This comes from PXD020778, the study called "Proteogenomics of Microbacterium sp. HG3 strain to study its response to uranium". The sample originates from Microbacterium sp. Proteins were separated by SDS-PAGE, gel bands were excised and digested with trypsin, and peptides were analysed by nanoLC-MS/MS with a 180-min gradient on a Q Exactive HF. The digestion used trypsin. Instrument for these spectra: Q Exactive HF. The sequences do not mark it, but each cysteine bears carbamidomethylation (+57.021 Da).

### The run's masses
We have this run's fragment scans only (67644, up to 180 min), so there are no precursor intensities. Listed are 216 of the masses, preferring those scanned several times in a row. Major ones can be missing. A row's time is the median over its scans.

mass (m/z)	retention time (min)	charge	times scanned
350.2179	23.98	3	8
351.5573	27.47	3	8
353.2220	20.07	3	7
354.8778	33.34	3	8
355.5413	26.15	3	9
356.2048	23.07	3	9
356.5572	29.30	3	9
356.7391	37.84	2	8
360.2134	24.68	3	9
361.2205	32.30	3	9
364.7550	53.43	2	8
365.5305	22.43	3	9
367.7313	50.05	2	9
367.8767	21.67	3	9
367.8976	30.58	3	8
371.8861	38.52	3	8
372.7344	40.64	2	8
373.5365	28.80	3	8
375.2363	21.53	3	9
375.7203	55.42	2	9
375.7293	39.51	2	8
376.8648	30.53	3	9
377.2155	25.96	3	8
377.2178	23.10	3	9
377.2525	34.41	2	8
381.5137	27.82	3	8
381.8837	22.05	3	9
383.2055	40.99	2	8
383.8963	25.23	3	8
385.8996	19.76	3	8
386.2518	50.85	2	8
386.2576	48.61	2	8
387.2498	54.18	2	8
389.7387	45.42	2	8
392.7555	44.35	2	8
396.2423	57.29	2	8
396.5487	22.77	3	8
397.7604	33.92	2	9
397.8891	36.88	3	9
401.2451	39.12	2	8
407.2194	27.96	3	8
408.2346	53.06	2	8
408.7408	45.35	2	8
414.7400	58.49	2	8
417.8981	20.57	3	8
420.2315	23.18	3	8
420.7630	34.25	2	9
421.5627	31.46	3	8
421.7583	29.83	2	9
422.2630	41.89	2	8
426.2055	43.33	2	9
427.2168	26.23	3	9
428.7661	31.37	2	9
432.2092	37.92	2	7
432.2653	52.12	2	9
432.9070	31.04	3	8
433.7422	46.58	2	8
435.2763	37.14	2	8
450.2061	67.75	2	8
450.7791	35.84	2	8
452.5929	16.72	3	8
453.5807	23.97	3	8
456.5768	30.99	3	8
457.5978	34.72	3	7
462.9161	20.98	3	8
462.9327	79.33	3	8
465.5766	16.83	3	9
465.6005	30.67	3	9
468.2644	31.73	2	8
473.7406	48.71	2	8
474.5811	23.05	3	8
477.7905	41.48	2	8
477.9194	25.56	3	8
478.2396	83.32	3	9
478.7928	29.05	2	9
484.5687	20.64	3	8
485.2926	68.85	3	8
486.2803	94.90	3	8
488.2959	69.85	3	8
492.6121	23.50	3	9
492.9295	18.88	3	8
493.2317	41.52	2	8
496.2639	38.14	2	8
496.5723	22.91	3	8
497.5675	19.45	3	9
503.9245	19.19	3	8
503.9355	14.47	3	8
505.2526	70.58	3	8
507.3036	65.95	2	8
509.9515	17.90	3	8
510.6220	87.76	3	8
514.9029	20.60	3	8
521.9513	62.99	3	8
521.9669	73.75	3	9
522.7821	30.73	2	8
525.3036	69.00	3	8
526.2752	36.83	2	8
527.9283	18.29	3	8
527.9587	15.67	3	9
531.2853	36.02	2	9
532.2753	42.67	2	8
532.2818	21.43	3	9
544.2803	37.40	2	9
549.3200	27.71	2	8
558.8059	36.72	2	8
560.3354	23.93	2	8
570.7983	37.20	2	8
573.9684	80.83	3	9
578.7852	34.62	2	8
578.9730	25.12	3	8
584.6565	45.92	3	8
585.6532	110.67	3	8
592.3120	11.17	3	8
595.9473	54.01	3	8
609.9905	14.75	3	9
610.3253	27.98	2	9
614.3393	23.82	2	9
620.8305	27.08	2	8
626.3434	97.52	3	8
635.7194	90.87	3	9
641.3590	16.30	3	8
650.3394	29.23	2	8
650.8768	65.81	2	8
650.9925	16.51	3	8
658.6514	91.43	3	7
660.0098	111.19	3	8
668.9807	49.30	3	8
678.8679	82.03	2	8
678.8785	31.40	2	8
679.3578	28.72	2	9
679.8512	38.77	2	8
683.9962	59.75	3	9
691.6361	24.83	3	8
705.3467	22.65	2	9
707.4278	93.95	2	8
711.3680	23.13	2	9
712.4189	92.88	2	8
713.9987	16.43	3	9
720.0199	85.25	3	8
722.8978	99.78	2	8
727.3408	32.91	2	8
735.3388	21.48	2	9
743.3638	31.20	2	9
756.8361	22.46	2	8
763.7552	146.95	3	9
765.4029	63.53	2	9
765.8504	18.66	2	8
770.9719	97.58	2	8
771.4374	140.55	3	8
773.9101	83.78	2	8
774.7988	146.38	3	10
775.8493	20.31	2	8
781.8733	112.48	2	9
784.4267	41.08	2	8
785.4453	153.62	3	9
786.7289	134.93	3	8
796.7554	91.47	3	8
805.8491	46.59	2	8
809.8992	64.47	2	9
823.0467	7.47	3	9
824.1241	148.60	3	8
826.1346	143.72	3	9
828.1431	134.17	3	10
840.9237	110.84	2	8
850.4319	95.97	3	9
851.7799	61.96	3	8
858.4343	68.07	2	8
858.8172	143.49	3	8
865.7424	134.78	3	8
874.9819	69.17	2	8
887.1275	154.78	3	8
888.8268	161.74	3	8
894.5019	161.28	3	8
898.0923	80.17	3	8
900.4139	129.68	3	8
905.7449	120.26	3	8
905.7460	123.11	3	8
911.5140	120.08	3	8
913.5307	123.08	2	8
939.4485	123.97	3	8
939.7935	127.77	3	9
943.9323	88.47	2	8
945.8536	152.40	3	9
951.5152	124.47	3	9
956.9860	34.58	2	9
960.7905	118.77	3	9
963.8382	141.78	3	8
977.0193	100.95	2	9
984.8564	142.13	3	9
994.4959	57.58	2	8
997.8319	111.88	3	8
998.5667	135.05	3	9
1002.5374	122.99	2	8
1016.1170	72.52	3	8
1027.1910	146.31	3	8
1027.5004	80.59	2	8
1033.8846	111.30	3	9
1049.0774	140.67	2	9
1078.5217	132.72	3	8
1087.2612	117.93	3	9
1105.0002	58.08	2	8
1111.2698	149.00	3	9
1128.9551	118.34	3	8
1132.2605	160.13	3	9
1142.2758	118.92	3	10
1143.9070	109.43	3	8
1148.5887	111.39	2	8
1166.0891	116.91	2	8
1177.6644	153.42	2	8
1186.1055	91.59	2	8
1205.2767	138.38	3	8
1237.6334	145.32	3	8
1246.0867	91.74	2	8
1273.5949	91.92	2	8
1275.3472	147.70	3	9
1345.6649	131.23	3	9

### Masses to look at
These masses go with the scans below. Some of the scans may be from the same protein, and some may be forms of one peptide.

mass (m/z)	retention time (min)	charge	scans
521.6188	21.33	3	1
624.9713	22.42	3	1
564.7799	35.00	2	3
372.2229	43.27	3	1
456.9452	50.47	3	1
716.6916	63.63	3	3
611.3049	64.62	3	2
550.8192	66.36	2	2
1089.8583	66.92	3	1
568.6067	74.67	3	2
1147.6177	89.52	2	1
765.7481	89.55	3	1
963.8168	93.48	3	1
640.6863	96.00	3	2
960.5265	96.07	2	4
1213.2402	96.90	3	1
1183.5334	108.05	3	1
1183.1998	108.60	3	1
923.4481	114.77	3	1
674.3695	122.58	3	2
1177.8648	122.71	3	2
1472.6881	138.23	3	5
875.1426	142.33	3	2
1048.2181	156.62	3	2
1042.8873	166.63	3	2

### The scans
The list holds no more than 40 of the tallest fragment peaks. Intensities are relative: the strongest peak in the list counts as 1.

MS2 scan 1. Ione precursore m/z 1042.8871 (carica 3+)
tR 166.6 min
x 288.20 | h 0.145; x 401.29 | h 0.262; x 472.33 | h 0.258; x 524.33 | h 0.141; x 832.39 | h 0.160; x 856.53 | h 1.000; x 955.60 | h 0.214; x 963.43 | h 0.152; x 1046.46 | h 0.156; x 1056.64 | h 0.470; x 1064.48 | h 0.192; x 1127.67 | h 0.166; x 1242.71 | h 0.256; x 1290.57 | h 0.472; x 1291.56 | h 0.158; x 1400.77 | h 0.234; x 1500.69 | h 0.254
ID: YGPDTAGGLMTPEPIILSADATVAEALALIR
Conf.: 90%
Peak labels: 856.53 y8; 1290.57 b13; 1056.64 y10; 401.29 y3; 472.33 y4; 1242.71 y12; 1500.69 b15; 1400.77 y14; 955.60 y9; 1064.48 b11; 1127.67 y11; 832.39 b9; 1046.46 b11-H2O; 963.43 b10; 288.20 y2

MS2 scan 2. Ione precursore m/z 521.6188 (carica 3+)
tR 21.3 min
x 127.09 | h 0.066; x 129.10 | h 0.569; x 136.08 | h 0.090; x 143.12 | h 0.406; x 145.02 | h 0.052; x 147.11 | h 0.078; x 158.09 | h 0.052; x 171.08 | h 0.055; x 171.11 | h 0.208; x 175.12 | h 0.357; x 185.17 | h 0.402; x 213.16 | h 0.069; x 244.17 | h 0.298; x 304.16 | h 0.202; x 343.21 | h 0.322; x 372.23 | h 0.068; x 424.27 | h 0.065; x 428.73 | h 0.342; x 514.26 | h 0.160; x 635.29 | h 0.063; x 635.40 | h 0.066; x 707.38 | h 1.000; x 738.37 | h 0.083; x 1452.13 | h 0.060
ID: GPLRPADLREDAPR
Conf.: 90%
Peak labels: 707.38 b7; 175.12 y1; 428.73 y7 2+; 343.21 y3; 514.26 int DLRE; 127.09 a2; 424.27 b4; 158.09 y1-NH3

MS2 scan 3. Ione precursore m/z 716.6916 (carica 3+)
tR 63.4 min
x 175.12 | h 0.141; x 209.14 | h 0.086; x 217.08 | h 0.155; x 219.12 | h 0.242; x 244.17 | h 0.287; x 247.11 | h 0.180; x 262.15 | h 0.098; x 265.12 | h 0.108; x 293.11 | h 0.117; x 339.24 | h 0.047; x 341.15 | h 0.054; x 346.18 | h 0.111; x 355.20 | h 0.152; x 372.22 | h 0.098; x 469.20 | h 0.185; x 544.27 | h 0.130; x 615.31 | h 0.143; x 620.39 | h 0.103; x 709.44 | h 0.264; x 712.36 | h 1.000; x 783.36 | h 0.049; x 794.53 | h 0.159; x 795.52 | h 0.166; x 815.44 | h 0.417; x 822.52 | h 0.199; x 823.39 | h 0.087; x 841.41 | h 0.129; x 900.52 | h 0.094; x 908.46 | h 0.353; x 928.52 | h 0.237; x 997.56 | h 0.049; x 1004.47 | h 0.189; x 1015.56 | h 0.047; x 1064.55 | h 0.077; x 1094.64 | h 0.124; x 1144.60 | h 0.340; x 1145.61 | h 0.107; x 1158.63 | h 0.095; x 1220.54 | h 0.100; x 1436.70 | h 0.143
ID: SVRPFEVISEYEPAGDQPK
Conf.: 99%
Peak labels: 712.36 y7; 815.44 b7; 1144.60 b10; 244.17 y2; 928.52 b8; 1004.47 y9; 469.20 int PAGDQ; 217.08 int SE; 355.20 y3-NH3; 615.31 y6; 1436.70 b12; 544.27 y5; 841.41 y8; 293.11 int EY; 265.12 int EY-CO; 1220.54 y11; 372.22 y3; 823.39 y8-H2O; 341.15 int DQP; 997.56 b9-H2O; 1015.56 b9

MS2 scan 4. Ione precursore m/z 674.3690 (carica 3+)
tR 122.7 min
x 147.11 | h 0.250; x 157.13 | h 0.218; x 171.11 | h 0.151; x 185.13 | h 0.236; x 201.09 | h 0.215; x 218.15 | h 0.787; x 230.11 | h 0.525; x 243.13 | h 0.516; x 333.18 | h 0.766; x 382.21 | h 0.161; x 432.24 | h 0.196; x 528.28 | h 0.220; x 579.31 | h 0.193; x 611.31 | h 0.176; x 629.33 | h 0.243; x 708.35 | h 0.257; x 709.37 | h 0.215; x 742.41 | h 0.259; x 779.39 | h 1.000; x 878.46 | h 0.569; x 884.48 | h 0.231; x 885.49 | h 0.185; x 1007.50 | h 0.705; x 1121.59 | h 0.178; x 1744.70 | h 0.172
ID: TQGGAITLAALEVAEFVEAK isolated at M+3
Conf.: 90%
Peak labels: 218.15 y2; 230.11 b2; 742.41 b8; 147.11 y1; 629.33 b7; 884.48 b10; 528.28 b6; 611.31 b7-H2O

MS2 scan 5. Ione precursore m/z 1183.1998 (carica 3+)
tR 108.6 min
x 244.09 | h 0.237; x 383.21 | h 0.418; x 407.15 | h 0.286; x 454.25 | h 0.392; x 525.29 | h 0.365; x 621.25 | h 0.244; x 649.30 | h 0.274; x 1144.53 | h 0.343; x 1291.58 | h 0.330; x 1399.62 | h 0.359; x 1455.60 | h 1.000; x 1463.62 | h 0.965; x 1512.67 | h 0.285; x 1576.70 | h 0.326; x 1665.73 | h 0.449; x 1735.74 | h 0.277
ID: DAGYDVADYRDVDPLFGTLGDFDDM[+15.9949]LEAAHAR isolated at M+1
Conf.: 90%
Peak labels: 1455.60 b13; 1463.62 y13; 1665.73 b15; 383.21 y3; 454.25 y4; 525.29 y5; 1399.62 y13-CH4SO; 1144.53 y10; 1291.58 y11; 1576.70 y14; 407.15 b4; 621.25 b6; 244.09 b3

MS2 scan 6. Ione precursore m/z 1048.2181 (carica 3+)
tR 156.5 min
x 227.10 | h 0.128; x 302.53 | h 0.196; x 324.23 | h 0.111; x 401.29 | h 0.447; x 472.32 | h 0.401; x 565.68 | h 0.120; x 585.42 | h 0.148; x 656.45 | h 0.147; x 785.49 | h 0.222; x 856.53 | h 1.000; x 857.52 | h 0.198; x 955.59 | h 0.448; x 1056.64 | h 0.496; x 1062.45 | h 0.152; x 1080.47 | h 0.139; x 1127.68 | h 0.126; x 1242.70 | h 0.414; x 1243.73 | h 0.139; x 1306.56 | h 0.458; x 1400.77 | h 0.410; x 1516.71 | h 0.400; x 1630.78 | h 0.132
Compared with scan 1, the neutral mass is about 15.99 Da heavier. The peaks in common include scan 1's y3, y4, y8, y9, y10, y11, y12 and y14. Shifted by that mass: scan 1's b11 to 1080.47, b13 to 1306.56, b15 to 1516.71.
ID: YGPDTAGGLM[+15.9949]TPEPIILSADATVAEALALIR
Conf.: 90%
Peak labels: 856.53 y8; 1056.64 y10; 1306.56 b13; 955.59 y9; 401.29 y3; 1242.70 y12; 1400.77 y14; 472.32 y4; 1516.71 b15; 785.49 y7; 1062.45 b11-H2O; 585.42 y5; 656.45 y6; 1080.47 b11; 227.10 int PE; 1127.68 y11; 324.23 int PII

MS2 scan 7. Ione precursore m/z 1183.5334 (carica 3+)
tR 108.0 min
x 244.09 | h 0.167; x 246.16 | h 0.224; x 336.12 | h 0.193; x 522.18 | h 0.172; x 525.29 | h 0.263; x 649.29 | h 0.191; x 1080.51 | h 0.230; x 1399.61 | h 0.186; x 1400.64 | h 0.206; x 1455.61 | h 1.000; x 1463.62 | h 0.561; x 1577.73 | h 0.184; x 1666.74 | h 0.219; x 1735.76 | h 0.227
ID: DAGYDVADYRDVDPLFGTLGDFDDM[+15.9949]LEAAHAR isolated at M+2
Conf.: 60%
Peak labels: 1455.61 b13; 1463.62 y13; 525.29 y5; 1080.51 y10-CH4SO; 246.16 y2; 336.12 int GYD; 522.18 b5; 244.09 b3

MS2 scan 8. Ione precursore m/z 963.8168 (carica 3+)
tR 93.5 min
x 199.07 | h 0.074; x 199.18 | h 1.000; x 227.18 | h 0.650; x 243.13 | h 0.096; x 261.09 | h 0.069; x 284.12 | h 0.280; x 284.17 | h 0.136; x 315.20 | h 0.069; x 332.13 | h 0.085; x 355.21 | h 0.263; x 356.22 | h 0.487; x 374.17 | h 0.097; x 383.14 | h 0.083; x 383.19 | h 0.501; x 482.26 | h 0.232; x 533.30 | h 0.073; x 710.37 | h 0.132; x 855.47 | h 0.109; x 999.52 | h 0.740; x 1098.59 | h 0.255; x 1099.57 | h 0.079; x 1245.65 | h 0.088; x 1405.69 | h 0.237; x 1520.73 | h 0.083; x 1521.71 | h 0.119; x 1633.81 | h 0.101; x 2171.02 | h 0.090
ID: no peptide assigned

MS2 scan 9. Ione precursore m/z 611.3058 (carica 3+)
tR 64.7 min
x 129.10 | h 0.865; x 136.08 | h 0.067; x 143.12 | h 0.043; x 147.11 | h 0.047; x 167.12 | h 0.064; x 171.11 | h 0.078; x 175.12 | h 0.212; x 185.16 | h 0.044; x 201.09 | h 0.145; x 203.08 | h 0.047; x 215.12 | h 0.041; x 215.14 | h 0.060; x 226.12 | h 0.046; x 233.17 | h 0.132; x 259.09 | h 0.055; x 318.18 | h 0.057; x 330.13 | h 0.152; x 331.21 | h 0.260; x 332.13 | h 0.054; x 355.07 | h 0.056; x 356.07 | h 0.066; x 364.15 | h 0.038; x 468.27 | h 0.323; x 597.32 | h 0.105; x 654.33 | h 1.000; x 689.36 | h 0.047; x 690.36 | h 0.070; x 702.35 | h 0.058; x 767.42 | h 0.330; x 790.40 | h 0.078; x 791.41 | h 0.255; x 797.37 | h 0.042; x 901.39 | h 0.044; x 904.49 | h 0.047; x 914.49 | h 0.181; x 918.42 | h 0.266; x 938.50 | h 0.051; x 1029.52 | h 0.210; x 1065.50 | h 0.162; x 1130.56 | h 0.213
ID: KMAEELTDFLGEHGVR
Conf.: 99%
Peak labels: 654.33 y6; 767.42 y7; 468.27 y4; 918.42 b8; 331.21 y3; 1130.56 y10; 175.12 y1; 1029.52 y9; 914.49 y8; 1065.50 b9; 330.13 int AEE; 201.09 int AE; 597.32 y5; 171.11 int LG; 215.14 int LT; 702.35 b6; 318.18 int FLG; 259.09 int EE; 332.13 int MAE; 203.08 int MA; 901.39 b8-NH3; 143.12 int LG-CO; 364.15 int TDF

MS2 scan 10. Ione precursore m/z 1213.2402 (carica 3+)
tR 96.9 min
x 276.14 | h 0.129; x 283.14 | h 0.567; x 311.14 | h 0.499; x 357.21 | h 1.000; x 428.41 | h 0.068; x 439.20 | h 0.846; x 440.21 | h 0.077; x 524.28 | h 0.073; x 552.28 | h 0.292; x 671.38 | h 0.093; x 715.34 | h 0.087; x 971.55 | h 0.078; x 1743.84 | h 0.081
ID: YFQLYDEAALAHDVEQESEEEERIAKGEPQL isolated at M+1
Conf.: 60%
Peak labels: 357.21 y3; 439.20 b3; 283.14 a2; 311.14 b2; 552.28 b4; 276.14 int FQ; 671.38 y6; 715.34 b5; 1743.84 y15; 524.28 a4

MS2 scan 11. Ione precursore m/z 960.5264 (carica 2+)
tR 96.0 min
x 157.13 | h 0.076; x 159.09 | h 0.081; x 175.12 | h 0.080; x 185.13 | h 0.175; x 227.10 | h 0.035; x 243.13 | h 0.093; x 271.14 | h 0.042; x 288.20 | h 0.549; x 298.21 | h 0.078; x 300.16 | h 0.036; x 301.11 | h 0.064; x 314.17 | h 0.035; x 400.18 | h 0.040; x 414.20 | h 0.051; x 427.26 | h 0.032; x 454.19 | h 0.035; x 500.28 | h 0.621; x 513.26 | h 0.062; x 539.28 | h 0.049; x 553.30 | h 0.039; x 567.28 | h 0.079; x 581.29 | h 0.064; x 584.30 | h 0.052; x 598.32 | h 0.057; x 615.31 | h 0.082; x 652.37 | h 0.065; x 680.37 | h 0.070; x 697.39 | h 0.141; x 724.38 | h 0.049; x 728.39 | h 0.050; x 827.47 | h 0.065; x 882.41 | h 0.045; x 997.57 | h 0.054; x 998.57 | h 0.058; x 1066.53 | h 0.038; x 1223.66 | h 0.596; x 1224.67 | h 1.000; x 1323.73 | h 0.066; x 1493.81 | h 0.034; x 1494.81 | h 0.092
ID: ALLEGNVPEGLVIDPDLR
Conf.: 99%
Peak labels: 500.28 y4; 1223.66 y11; 288.20 y2; 185.13 b2; 697.39 b7; 243.13 int LE; 615.31 y5; 175.12 y1; 298.21 b3; 157.13 a2; 680.37 b7-NH3; 827.47 y7; 301.11 int EGN; 581.29 b6-NH3; 998.57 y9 isotope; 598.32 b6; 997.57 y9; 414.20 int LEGN; 728.39 y6; 271.14 int GNV; 400.18 int EGNV; 300.16 int LEG; 227.10 int PE; 1493.81 y14; 427.26 b4

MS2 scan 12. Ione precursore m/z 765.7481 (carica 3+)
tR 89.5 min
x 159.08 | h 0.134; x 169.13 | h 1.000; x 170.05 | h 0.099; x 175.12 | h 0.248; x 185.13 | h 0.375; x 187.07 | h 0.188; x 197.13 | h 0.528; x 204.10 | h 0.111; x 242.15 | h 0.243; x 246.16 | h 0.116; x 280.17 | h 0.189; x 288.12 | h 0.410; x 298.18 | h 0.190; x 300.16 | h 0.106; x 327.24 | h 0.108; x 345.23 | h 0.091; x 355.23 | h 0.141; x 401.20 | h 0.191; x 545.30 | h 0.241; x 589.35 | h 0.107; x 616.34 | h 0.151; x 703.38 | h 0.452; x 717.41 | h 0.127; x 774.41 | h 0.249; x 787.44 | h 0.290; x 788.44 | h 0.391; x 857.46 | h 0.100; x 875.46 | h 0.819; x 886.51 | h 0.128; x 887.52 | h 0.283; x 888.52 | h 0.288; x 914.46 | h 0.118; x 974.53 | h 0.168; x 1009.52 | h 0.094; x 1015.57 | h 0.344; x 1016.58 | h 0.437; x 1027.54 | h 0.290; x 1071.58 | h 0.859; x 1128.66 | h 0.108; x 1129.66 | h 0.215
ID: LGAILDDSLEPVPVTASAAEVAR isolated at M+1
Conf.: 99%
Peak labels: 169.13 int PV-CO; 1071.58 y11; 875.46 y9; 197.13 int PV; 703.38 y7; 185.13 int AI; 1027.54 b10; 774.41 y8; 175.12 y1; 242.15 b3; 545.30 y5; 298.18 int PVT; 280.17 int PVT-H2O; 974.53 y10; 616.34 y6; 355.23 b4; 159.08 int AS; 246.16 y2; 327.24 a4; 300.16 int AEV; 857.46 y9-H2O; 1009.52 b10-H2O; 345.23 y3

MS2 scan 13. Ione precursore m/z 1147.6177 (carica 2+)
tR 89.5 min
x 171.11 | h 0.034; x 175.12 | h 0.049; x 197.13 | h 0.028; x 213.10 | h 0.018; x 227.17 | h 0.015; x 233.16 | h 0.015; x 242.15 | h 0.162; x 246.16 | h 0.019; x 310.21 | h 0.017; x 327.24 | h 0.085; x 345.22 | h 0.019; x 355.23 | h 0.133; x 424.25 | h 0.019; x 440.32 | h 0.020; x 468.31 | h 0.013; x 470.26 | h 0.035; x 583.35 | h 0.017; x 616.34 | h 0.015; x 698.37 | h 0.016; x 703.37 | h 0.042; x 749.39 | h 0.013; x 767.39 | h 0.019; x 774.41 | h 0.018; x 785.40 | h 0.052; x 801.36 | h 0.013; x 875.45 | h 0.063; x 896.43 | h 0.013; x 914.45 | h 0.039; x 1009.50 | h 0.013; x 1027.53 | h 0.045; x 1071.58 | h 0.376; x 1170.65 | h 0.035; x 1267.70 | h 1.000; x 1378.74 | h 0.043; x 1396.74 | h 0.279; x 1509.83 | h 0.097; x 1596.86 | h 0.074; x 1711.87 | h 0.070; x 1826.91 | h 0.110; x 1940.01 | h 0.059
ID: LGAILDDSLEPVPVTASAAEVAR
Conf.: 99%
Peak labels: 1267.70 y13; 1071.58 y11; 1396.74 y14; 242.15 b3; 355.23 b4; 1826.91 y18; 1509.83 y15; 327.24 a4; 1596.86 y16; 1711.87 y17; 875.45 y9; 1940.01 y19; 785.40 b8; 175.12 y1; 1027.53 b10; 1378.74 y14-H2O; 703.37 y7; 1170.65 y12; 171.11 b2; 197.13 int PV; 440.32 a5; 767.39 b8-H2O; 246.16 y2; 345.22 y3; 774.41 y8; 583.35 b6; 698.37 b7; 227.17 int IL; 616.34 y6; 468.31 b5

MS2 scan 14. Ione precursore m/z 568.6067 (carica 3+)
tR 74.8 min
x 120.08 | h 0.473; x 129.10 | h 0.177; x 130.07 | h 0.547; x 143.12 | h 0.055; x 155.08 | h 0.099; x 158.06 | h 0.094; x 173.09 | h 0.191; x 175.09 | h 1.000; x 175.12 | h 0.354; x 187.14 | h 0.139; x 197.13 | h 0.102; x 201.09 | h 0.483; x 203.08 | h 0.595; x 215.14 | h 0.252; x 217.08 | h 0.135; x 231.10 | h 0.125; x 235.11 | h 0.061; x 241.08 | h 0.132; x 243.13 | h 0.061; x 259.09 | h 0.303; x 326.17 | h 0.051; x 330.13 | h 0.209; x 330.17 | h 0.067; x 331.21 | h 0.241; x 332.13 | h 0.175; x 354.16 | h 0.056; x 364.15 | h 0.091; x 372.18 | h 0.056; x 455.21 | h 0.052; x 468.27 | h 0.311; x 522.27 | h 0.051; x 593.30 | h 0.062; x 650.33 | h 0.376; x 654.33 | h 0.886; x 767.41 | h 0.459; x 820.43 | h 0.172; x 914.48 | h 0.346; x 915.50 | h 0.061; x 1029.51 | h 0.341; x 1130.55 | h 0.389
Relative to scan 9, this peptide measures about 128.10 Da lighter. Shared peaks include scan 9's y1, y3, y4, y6, y7, y8, y9 and y10.
ID: MAEELTDFLGEHGVR
Conf.: 99%
Peak labels: 175.09 a2; 654.33 y6; 203.08 b2; 201.09 int AE; 120.08 imm(F); 767.41 y7; 1130.55 y10; 175.12 y1; 914.48 y8; 1029.51 y9; 468.27 y4; 259.09 int EE; 215.14 int LT; 331.21 y3; 330.13 int AEE; 173.09 int AE-CO; 332.13 b3; 187.14 int LT-CO; 217.08 int TD; 241.08 int EE-H2O; 231.10 int EE-CO; 197.13 int LT-H2O; 364.15 int TDF; 330.17 int LTD; 243.13 int EL; 372.18 int EEL; 354.16 int EEL-H2O

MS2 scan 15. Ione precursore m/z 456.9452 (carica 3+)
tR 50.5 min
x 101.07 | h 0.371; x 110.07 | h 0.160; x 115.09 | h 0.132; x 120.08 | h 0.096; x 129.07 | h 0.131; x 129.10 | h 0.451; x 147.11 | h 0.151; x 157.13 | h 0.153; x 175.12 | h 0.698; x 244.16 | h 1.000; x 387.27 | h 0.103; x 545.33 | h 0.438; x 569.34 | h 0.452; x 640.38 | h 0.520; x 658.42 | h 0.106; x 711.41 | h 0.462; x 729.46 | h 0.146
ID: IRGEIAALTSLPK
Conf.: 99%
Peak labels: 244.16 y2; 640.38 b6; 711.41 b7; 569.34 b5; 129.10 y1-H2O; 545.33 y5; 147.11 y1; 729.46 y7; 658.42 y6

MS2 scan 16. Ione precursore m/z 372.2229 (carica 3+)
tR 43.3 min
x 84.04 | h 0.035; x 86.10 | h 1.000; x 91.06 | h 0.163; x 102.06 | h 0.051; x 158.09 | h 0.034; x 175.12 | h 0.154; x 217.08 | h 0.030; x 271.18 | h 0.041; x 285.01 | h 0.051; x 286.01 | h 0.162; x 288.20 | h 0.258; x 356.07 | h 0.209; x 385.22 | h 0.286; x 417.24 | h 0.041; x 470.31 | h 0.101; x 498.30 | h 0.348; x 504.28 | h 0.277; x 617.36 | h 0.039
ID: RVELLSELR
Conf.: 99%
Peak labels: 86.10 imm(L/I); 498.30 b4; 385.22 b3; 504.28 y4; 288.20 y2; 175.12 y1; 470.31 a4; 102.06 imm(E); 417.24 y3; 271.18 y2-NH3; 617.36 y5; 84.04 imm(E-H2O); 158.09 y1-NH3; 217.08 int SE

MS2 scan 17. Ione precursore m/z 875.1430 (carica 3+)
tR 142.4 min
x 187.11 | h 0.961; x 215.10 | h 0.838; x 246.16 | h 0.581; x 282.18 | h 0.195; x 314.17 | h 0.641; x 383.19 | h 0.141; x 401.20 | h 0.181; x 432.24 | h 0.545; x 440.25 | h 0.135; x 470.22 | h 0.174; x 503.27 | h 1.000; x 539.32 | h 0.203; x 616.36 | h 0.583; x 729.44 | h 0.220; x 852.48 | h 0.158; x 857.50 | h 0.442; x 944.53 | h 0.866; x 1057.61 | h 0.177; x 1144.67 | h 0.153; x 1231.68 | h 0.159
ID: DVVSPLAAVSPVADASSISQLIAWAR
Conf.: 99%
Peak labels: 503.27 y4; 187.11 a2; 944.53 y8; 215.10 b2; 314.17 b3; 616.36 y5; 246.16 y2; 432.24 y3; 857.50 y7; 729.44 y6; 539.32 int PLAAVS; 282.18 int PLA; 401.20 b4; 1057.61 y9; 1231.68 y11; 852.48 b9; 1144.67 y10; 383.19 b4-H2O

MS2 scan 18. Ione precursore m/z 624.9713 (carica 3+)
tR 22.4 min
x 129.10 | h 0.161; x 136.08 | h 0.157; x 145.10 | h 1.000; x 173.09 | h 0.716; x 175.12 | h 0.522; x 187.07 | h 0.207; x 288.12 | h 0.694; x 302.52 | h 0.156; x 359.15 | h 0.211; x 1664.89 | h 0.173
ID: TADAAAASPEAADLRESAR
Conf.: 60%
Peak labels: 145.10 a2; 173.09 b2; 288.12 b3; 175.12 y1; 359.15 b4; 187.07 int AD

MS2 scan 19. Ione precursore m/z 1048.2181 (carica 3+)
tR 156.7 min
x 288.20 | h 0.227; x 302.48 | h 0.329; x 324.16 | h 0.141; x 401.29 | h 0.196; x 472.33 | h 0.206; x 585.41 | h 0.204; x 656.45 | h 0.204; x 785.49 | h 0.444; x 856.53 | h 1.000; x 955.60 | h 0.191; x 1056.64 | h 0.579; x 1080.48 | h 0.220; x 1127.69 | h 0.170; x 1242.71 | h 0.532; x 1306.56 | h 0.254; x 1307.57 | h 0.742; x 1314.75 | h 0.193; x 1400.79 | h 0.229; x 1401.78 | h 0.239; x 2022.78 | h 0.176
The same precursor as scan 6 and at about the same time. Shared peaks include scan 6's y6, y7, y8, y9, y10, y11, y12 and y14.
ID: YGPDTAGGLM[+15.9949]TPEPIILSADATVAEALALIR
Conf.: 90%
Peak labels: 856.53 y8; 1056.64 y10; 1242.71 y12; 785.49 y7; 1306.56 b13; 1400.79 y14; 288.20 y2; 1080.48 b11; 472.33 y4; 585.41 y5; 656.45 y6; 401.29 y3; 955.60 y9; 1127.69 y11; 324.16 int PEP

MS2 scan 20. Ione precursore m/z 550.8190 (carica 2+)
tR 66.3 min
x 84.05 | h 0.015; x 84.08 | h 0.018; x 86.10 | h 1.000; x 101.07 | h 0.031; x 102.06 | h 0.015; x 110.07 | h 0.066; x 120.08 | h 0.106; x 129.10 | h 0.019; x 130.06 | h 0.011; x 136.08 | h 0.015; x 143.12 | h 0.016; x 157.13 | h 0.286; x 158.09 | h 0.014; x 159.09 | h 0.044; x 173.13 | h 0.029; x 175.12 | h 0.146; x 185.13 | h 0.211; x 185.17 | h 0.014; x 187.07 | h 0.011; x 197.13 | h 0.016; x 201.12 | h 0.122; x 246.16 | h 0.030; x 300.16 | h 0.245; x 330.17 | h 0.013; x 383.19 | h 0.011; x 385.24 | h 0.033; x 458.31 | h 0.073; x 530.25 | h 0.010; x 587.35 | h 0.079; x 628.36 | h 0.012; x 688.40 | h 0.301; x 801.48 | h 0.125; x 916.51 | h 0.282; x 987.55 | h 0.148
ID: IADITEVLAR
Conf.: 99%
Peak labels: 86.10 imm(L/I); 688.40 y6; 157.13 a2; 916.51 y8; 300.16 b3; 185.13 b2; 987.55 y9; 175.12 y1; 801.48 y7; 587.35 y5; 458.31 y4; 246.16 y2; 102.06 imm(E); 84.05 imm(E-H2O); 158.09 y1-NH3; 330.17 int DIT; 187.07 int AD

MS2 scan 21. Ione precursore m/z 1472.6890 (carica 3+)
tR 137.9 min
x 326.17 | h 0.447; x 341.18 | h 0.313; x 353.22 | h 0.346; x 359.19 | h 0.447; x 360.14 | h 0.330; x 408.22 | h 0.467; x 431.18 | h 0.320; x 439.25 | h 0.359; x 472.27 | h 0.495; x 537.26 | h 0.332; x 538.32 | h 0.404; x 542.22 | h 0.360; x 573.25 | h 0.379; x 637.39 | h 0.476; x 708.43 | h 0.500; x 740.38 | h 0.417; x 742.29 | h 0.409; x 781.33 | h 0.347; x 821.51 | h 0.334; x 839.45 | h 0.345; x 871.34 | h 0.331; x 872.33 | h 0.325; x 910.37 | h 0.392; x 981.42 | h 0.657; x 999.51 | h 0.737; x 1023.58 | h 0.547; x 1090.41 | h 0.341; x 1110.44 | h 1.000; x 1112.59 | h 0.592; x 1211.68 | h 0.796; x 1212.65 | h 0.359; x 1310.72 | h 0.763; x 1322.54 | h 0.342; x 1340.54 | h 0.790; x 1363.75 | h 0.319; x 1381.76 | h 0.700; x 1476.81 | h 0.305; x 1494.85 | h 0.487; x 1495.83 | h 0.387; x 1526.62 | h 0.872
ID: not identified

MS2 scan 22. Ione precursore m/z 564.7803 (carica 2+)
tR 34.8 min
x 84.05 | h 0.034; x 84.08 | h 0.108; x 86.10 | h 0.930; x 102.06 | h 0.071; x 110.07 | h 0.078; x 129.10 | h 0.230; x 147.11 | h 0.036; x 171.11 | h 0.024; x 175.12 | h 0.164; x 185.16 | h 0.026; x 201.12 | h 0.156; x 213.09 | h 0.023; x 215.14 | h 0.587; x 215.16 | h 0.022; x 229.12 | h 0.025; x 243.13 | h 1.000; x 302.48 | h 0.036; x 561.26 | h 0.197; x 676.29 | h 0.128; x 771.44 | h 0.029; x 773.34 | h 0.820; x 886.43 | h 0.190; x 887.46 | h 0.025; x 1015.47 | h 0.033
ID: LELPDEQER
Conf.: 99%
Peak labels: 243.13 b2; 86.10 imm(L/I); 773.34 y6; 215.14 a2; 561.26 y4; 886.43 y7; 175.12 y1; 676.29 y5; 102.06 imm(E); 84.05 imm(E-H2O); 1015.47 y8; 213.09 int PD

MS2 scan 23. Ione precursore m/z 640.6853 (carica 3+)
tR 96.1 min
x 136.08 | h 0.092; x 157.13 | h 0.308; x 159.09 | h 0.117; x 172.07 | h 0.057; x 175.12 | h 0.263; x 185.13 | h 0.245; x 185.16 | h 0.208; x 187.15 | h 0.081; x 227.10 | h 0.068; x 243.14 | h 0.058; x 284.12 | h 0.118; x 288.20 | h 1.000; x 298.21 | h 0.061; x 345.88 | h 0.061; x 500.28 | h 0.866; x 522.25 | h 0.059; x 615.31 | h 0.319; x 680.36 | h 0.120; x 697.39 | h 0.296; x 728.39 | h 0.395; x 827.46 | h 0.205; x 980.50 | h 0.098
The same neutral mass as scan 11, at another charge and at about the same time. Shared peaks include that scan's b3, b7, y1, y2, y4, y5, y6 and y7.
ID: ALLEGNVPEGLVIDPDLR
Conf.: 99%
Peak labels: 288.20 y2; 500.28 y4; 728.39 y6; 615.31 y5; 157.13 a2; 697.39 b7; 175.12 y1; 185.13 b2; 827.46 y7; 680.36 b7-NH3; 284.12 int PEG; 980.50 b10; 227.10 int PE; 298.21 b3; 243.14 int LE; 172.07 int GN

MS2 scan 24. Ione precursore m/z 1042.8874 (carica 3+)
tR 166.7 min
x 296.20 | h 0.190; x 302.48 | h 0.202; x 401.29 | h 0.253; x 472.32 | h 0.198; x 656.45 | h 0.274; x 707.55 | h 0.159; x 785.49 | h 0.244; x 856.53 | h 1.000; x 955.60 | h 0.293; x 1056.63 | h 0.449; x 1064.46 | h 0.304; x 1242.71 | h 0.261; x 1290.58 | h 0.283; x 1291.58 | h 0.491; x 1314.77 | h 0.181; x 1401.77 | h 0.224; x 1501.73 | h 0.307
The same precursor as scan 1 and at about the same time. Shared peaks include scan 1's b11, b13, y3, y4, y8, y9, y10 and y12.
ID: YGPDTAGGLMTPEPIILSADATVAEALALIR
Conf.: 90%
Peak labels: 856.53 y8; 1056.63 y10; 1064.46 b11; 955.60 y9; 1290.58 b13; 656.45 y6; 1242.71 y12; 401.29 y3; 785.49 y7; 472.32 y4

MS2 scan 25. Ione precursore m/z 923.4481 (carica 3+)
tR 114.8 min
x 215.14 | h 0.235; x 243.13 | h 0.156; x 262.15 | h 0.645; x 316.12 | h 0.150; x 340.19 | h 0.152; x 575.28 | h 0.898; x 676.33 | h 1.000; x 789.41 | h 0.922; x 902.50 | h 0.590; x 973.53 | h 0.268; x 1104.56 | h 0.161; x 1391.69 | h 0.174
ID: SSPSSSFPEIVCVGETMALITPTDSR
Conf.: 90%
Peak labels: 676.33 y6; 789.41 y7; 575.28 y5; 262.15 y2; 902.50 y8; 973.53 y9; 215.14 int IT; 1391.69 y13; 1104.56 y10; 243.13 int EI

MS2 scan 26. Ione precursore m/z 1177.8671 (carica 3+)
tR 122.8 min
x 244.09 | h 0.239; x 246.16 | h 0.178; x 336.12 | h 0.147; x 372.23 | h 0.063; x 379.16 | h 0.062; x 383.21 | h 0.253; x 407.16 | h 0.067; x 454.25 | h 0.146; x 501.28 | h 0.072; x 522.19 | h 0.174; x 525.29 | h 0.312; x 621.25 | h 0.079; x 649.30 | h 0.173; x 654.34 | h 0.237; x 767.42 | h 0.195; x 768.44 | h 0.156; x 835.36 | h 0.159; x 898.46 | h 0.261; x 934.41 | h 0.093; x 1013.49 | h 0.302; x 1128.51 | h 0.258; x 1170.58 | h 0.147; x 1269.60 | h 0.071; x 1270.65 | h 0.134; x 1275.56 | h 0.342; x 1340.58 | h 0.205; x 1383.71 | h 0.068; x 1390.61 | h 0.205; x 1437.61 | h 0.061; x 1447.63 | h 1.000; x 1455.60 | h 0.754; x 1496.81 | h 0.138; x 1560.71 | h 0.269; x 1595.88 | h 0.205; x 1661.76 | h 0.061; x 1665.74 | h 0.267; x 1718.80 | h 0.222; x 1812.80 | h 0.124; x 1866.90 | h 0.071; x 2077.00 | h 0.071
ID: DAGYDVADYRDVDPLFGTLGDFDDMLEAAHAR isolated at M+1
Conf.: 99%
Peak labels: 1447.63 y13; 1455.60 b13; 525.29 y5; 1013.49 y9; 1560.71 y14; 1665.74 b15; 898.46 y8; 1128.51 y10; 383.21 y3; 244.09 b3; 654.34 y6; 1718.80 y16; 1340.58 b12; 1390.61 y12; 767.42 y7; 246.16 y2; 522.19 b5; 336.12 int GYD; 454.25 y4; 1812.80 b16; 621.25 b6; 407.16 b4; 379.16 a4; 1661.76 y15; 1437.61 b13-H2O

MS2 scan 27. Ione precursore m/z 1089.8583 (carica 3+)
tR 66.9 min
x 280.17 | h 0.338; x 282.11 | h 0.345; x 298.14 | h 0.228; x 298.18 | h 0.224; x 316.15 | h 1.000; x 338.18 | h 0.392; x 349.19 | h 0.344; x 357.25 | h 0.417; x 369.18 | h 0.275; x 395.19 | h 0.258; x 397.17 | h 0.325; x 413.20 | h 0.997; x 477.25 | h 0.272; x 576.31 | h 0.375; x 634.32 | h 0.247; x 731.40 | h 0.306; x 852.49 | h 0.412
ID: SIDPSLDEGVYTQFRGPHYETPAEVQMAK isolated at M+2
Conf.: 60%
Peak labels: 316.15 b3; 413.20 b4; 576.31 y5; 349.19 y3; 280.17 int PSL-H2O; 477.25 y4; 395.19 b4-H2O; 298.14 b3-H2O; 298.18 int PSL

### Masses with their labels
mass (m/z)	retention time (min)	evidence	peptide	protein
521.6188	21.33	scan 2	GPLRPADLREDAPR	-
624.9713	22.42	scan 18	TADAAAASPEAADLRESAR (uncertain)	-
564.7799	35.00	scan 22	LELPDEQER	-
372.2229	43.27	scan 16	RVELLSELR	uvrB
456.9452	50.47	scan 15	IRGEIAALTSLPK	-
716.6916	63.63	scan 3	SVRPFEVISEYEPAGDQPK	uvrB
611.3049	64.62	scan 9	KMAEELTDFLGEHGVR	uvrB
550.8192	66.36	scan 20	IADITEVLAR	uvrB
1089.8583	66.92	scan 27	SIDPSLDEGVYTQFRGPHYETPAEVQMAK isolated at M+2 (uncertain)	-
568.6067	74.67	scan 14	MAEELTDFLGEHGVR	uvrB
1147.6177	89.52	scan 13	LGAILDDSLEPVPVTASAAEVAR	CBS domain-containing protein (A0A4Y4B508)
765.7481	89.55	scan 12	LGAILDDSLEPVPVTASAAEVAR isolated at M+1	CBS domain-containing protein (A0A4Y4B508)
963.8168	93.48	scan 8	not assigned	-
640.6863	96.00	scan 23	ALLEGNVPEGLVIDPDLR	-
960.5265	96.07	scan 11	ALLEGNVPEGLVIDPDLR	-
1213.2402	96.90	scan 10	YFQLYDEAALAHDVEQESEEEERIAKGEPQL isolated at M+1 (uncertain)	-
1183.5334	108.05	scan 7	DAGYDVADYRDVDPLFGTLGDFDDM[+15.9949]LEAAHAR isolated at M+2 (uncertain)	-
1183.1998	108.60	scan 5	DAGYDVADYRDVDPLFGTLGDFDDM[+15.9949]LEAAHAR isolated at M+1	-
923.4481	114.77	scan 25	SSPSSSFPEIVCVGETMALITPTDSR	-
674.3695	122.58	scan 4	TQGGAITLAALEVAEFVEAK isolated at M+3	-
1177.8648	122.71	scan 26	DAGYDVADYRDVDPLFGTLGDFDDMLEAAHAR isolated at M+1	-
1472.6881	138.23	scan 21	not assigned	-
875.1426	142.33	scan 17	DVVSPLAAVSPVADASSISQLIAWAR	-
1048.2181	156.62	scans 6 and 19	YGPDTAGGLM[+15.9949]TPEPIILSADATVAEALALIR	CBS domain-containing protein (A0A4Y4B508)
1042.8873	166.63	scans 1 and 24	YGPDTAGGLMTPEPIILSADATVAEALALIR	CBS domain-containing protein (A0A4Y4B508)

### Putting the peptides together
- Scans 1, 6, 12, 13, 19 and 24: 2 peptides of CBS domain-containing protein (F6W70_05555, A0A4Y4B508, Microbacterium maritypicum). These scans cover residues 273-303 and 347-369 of its 421 residues.
- Scans 3, 9, 14, 16 and 20: 5 peptides of Excinuclease ABC subunit UvrB (uvrB, A0ACD4BAM0, Microbacterium maritypicum). These scans cover residues 6-24, 460-475, 488-496 and 596-605 of its 690 residues.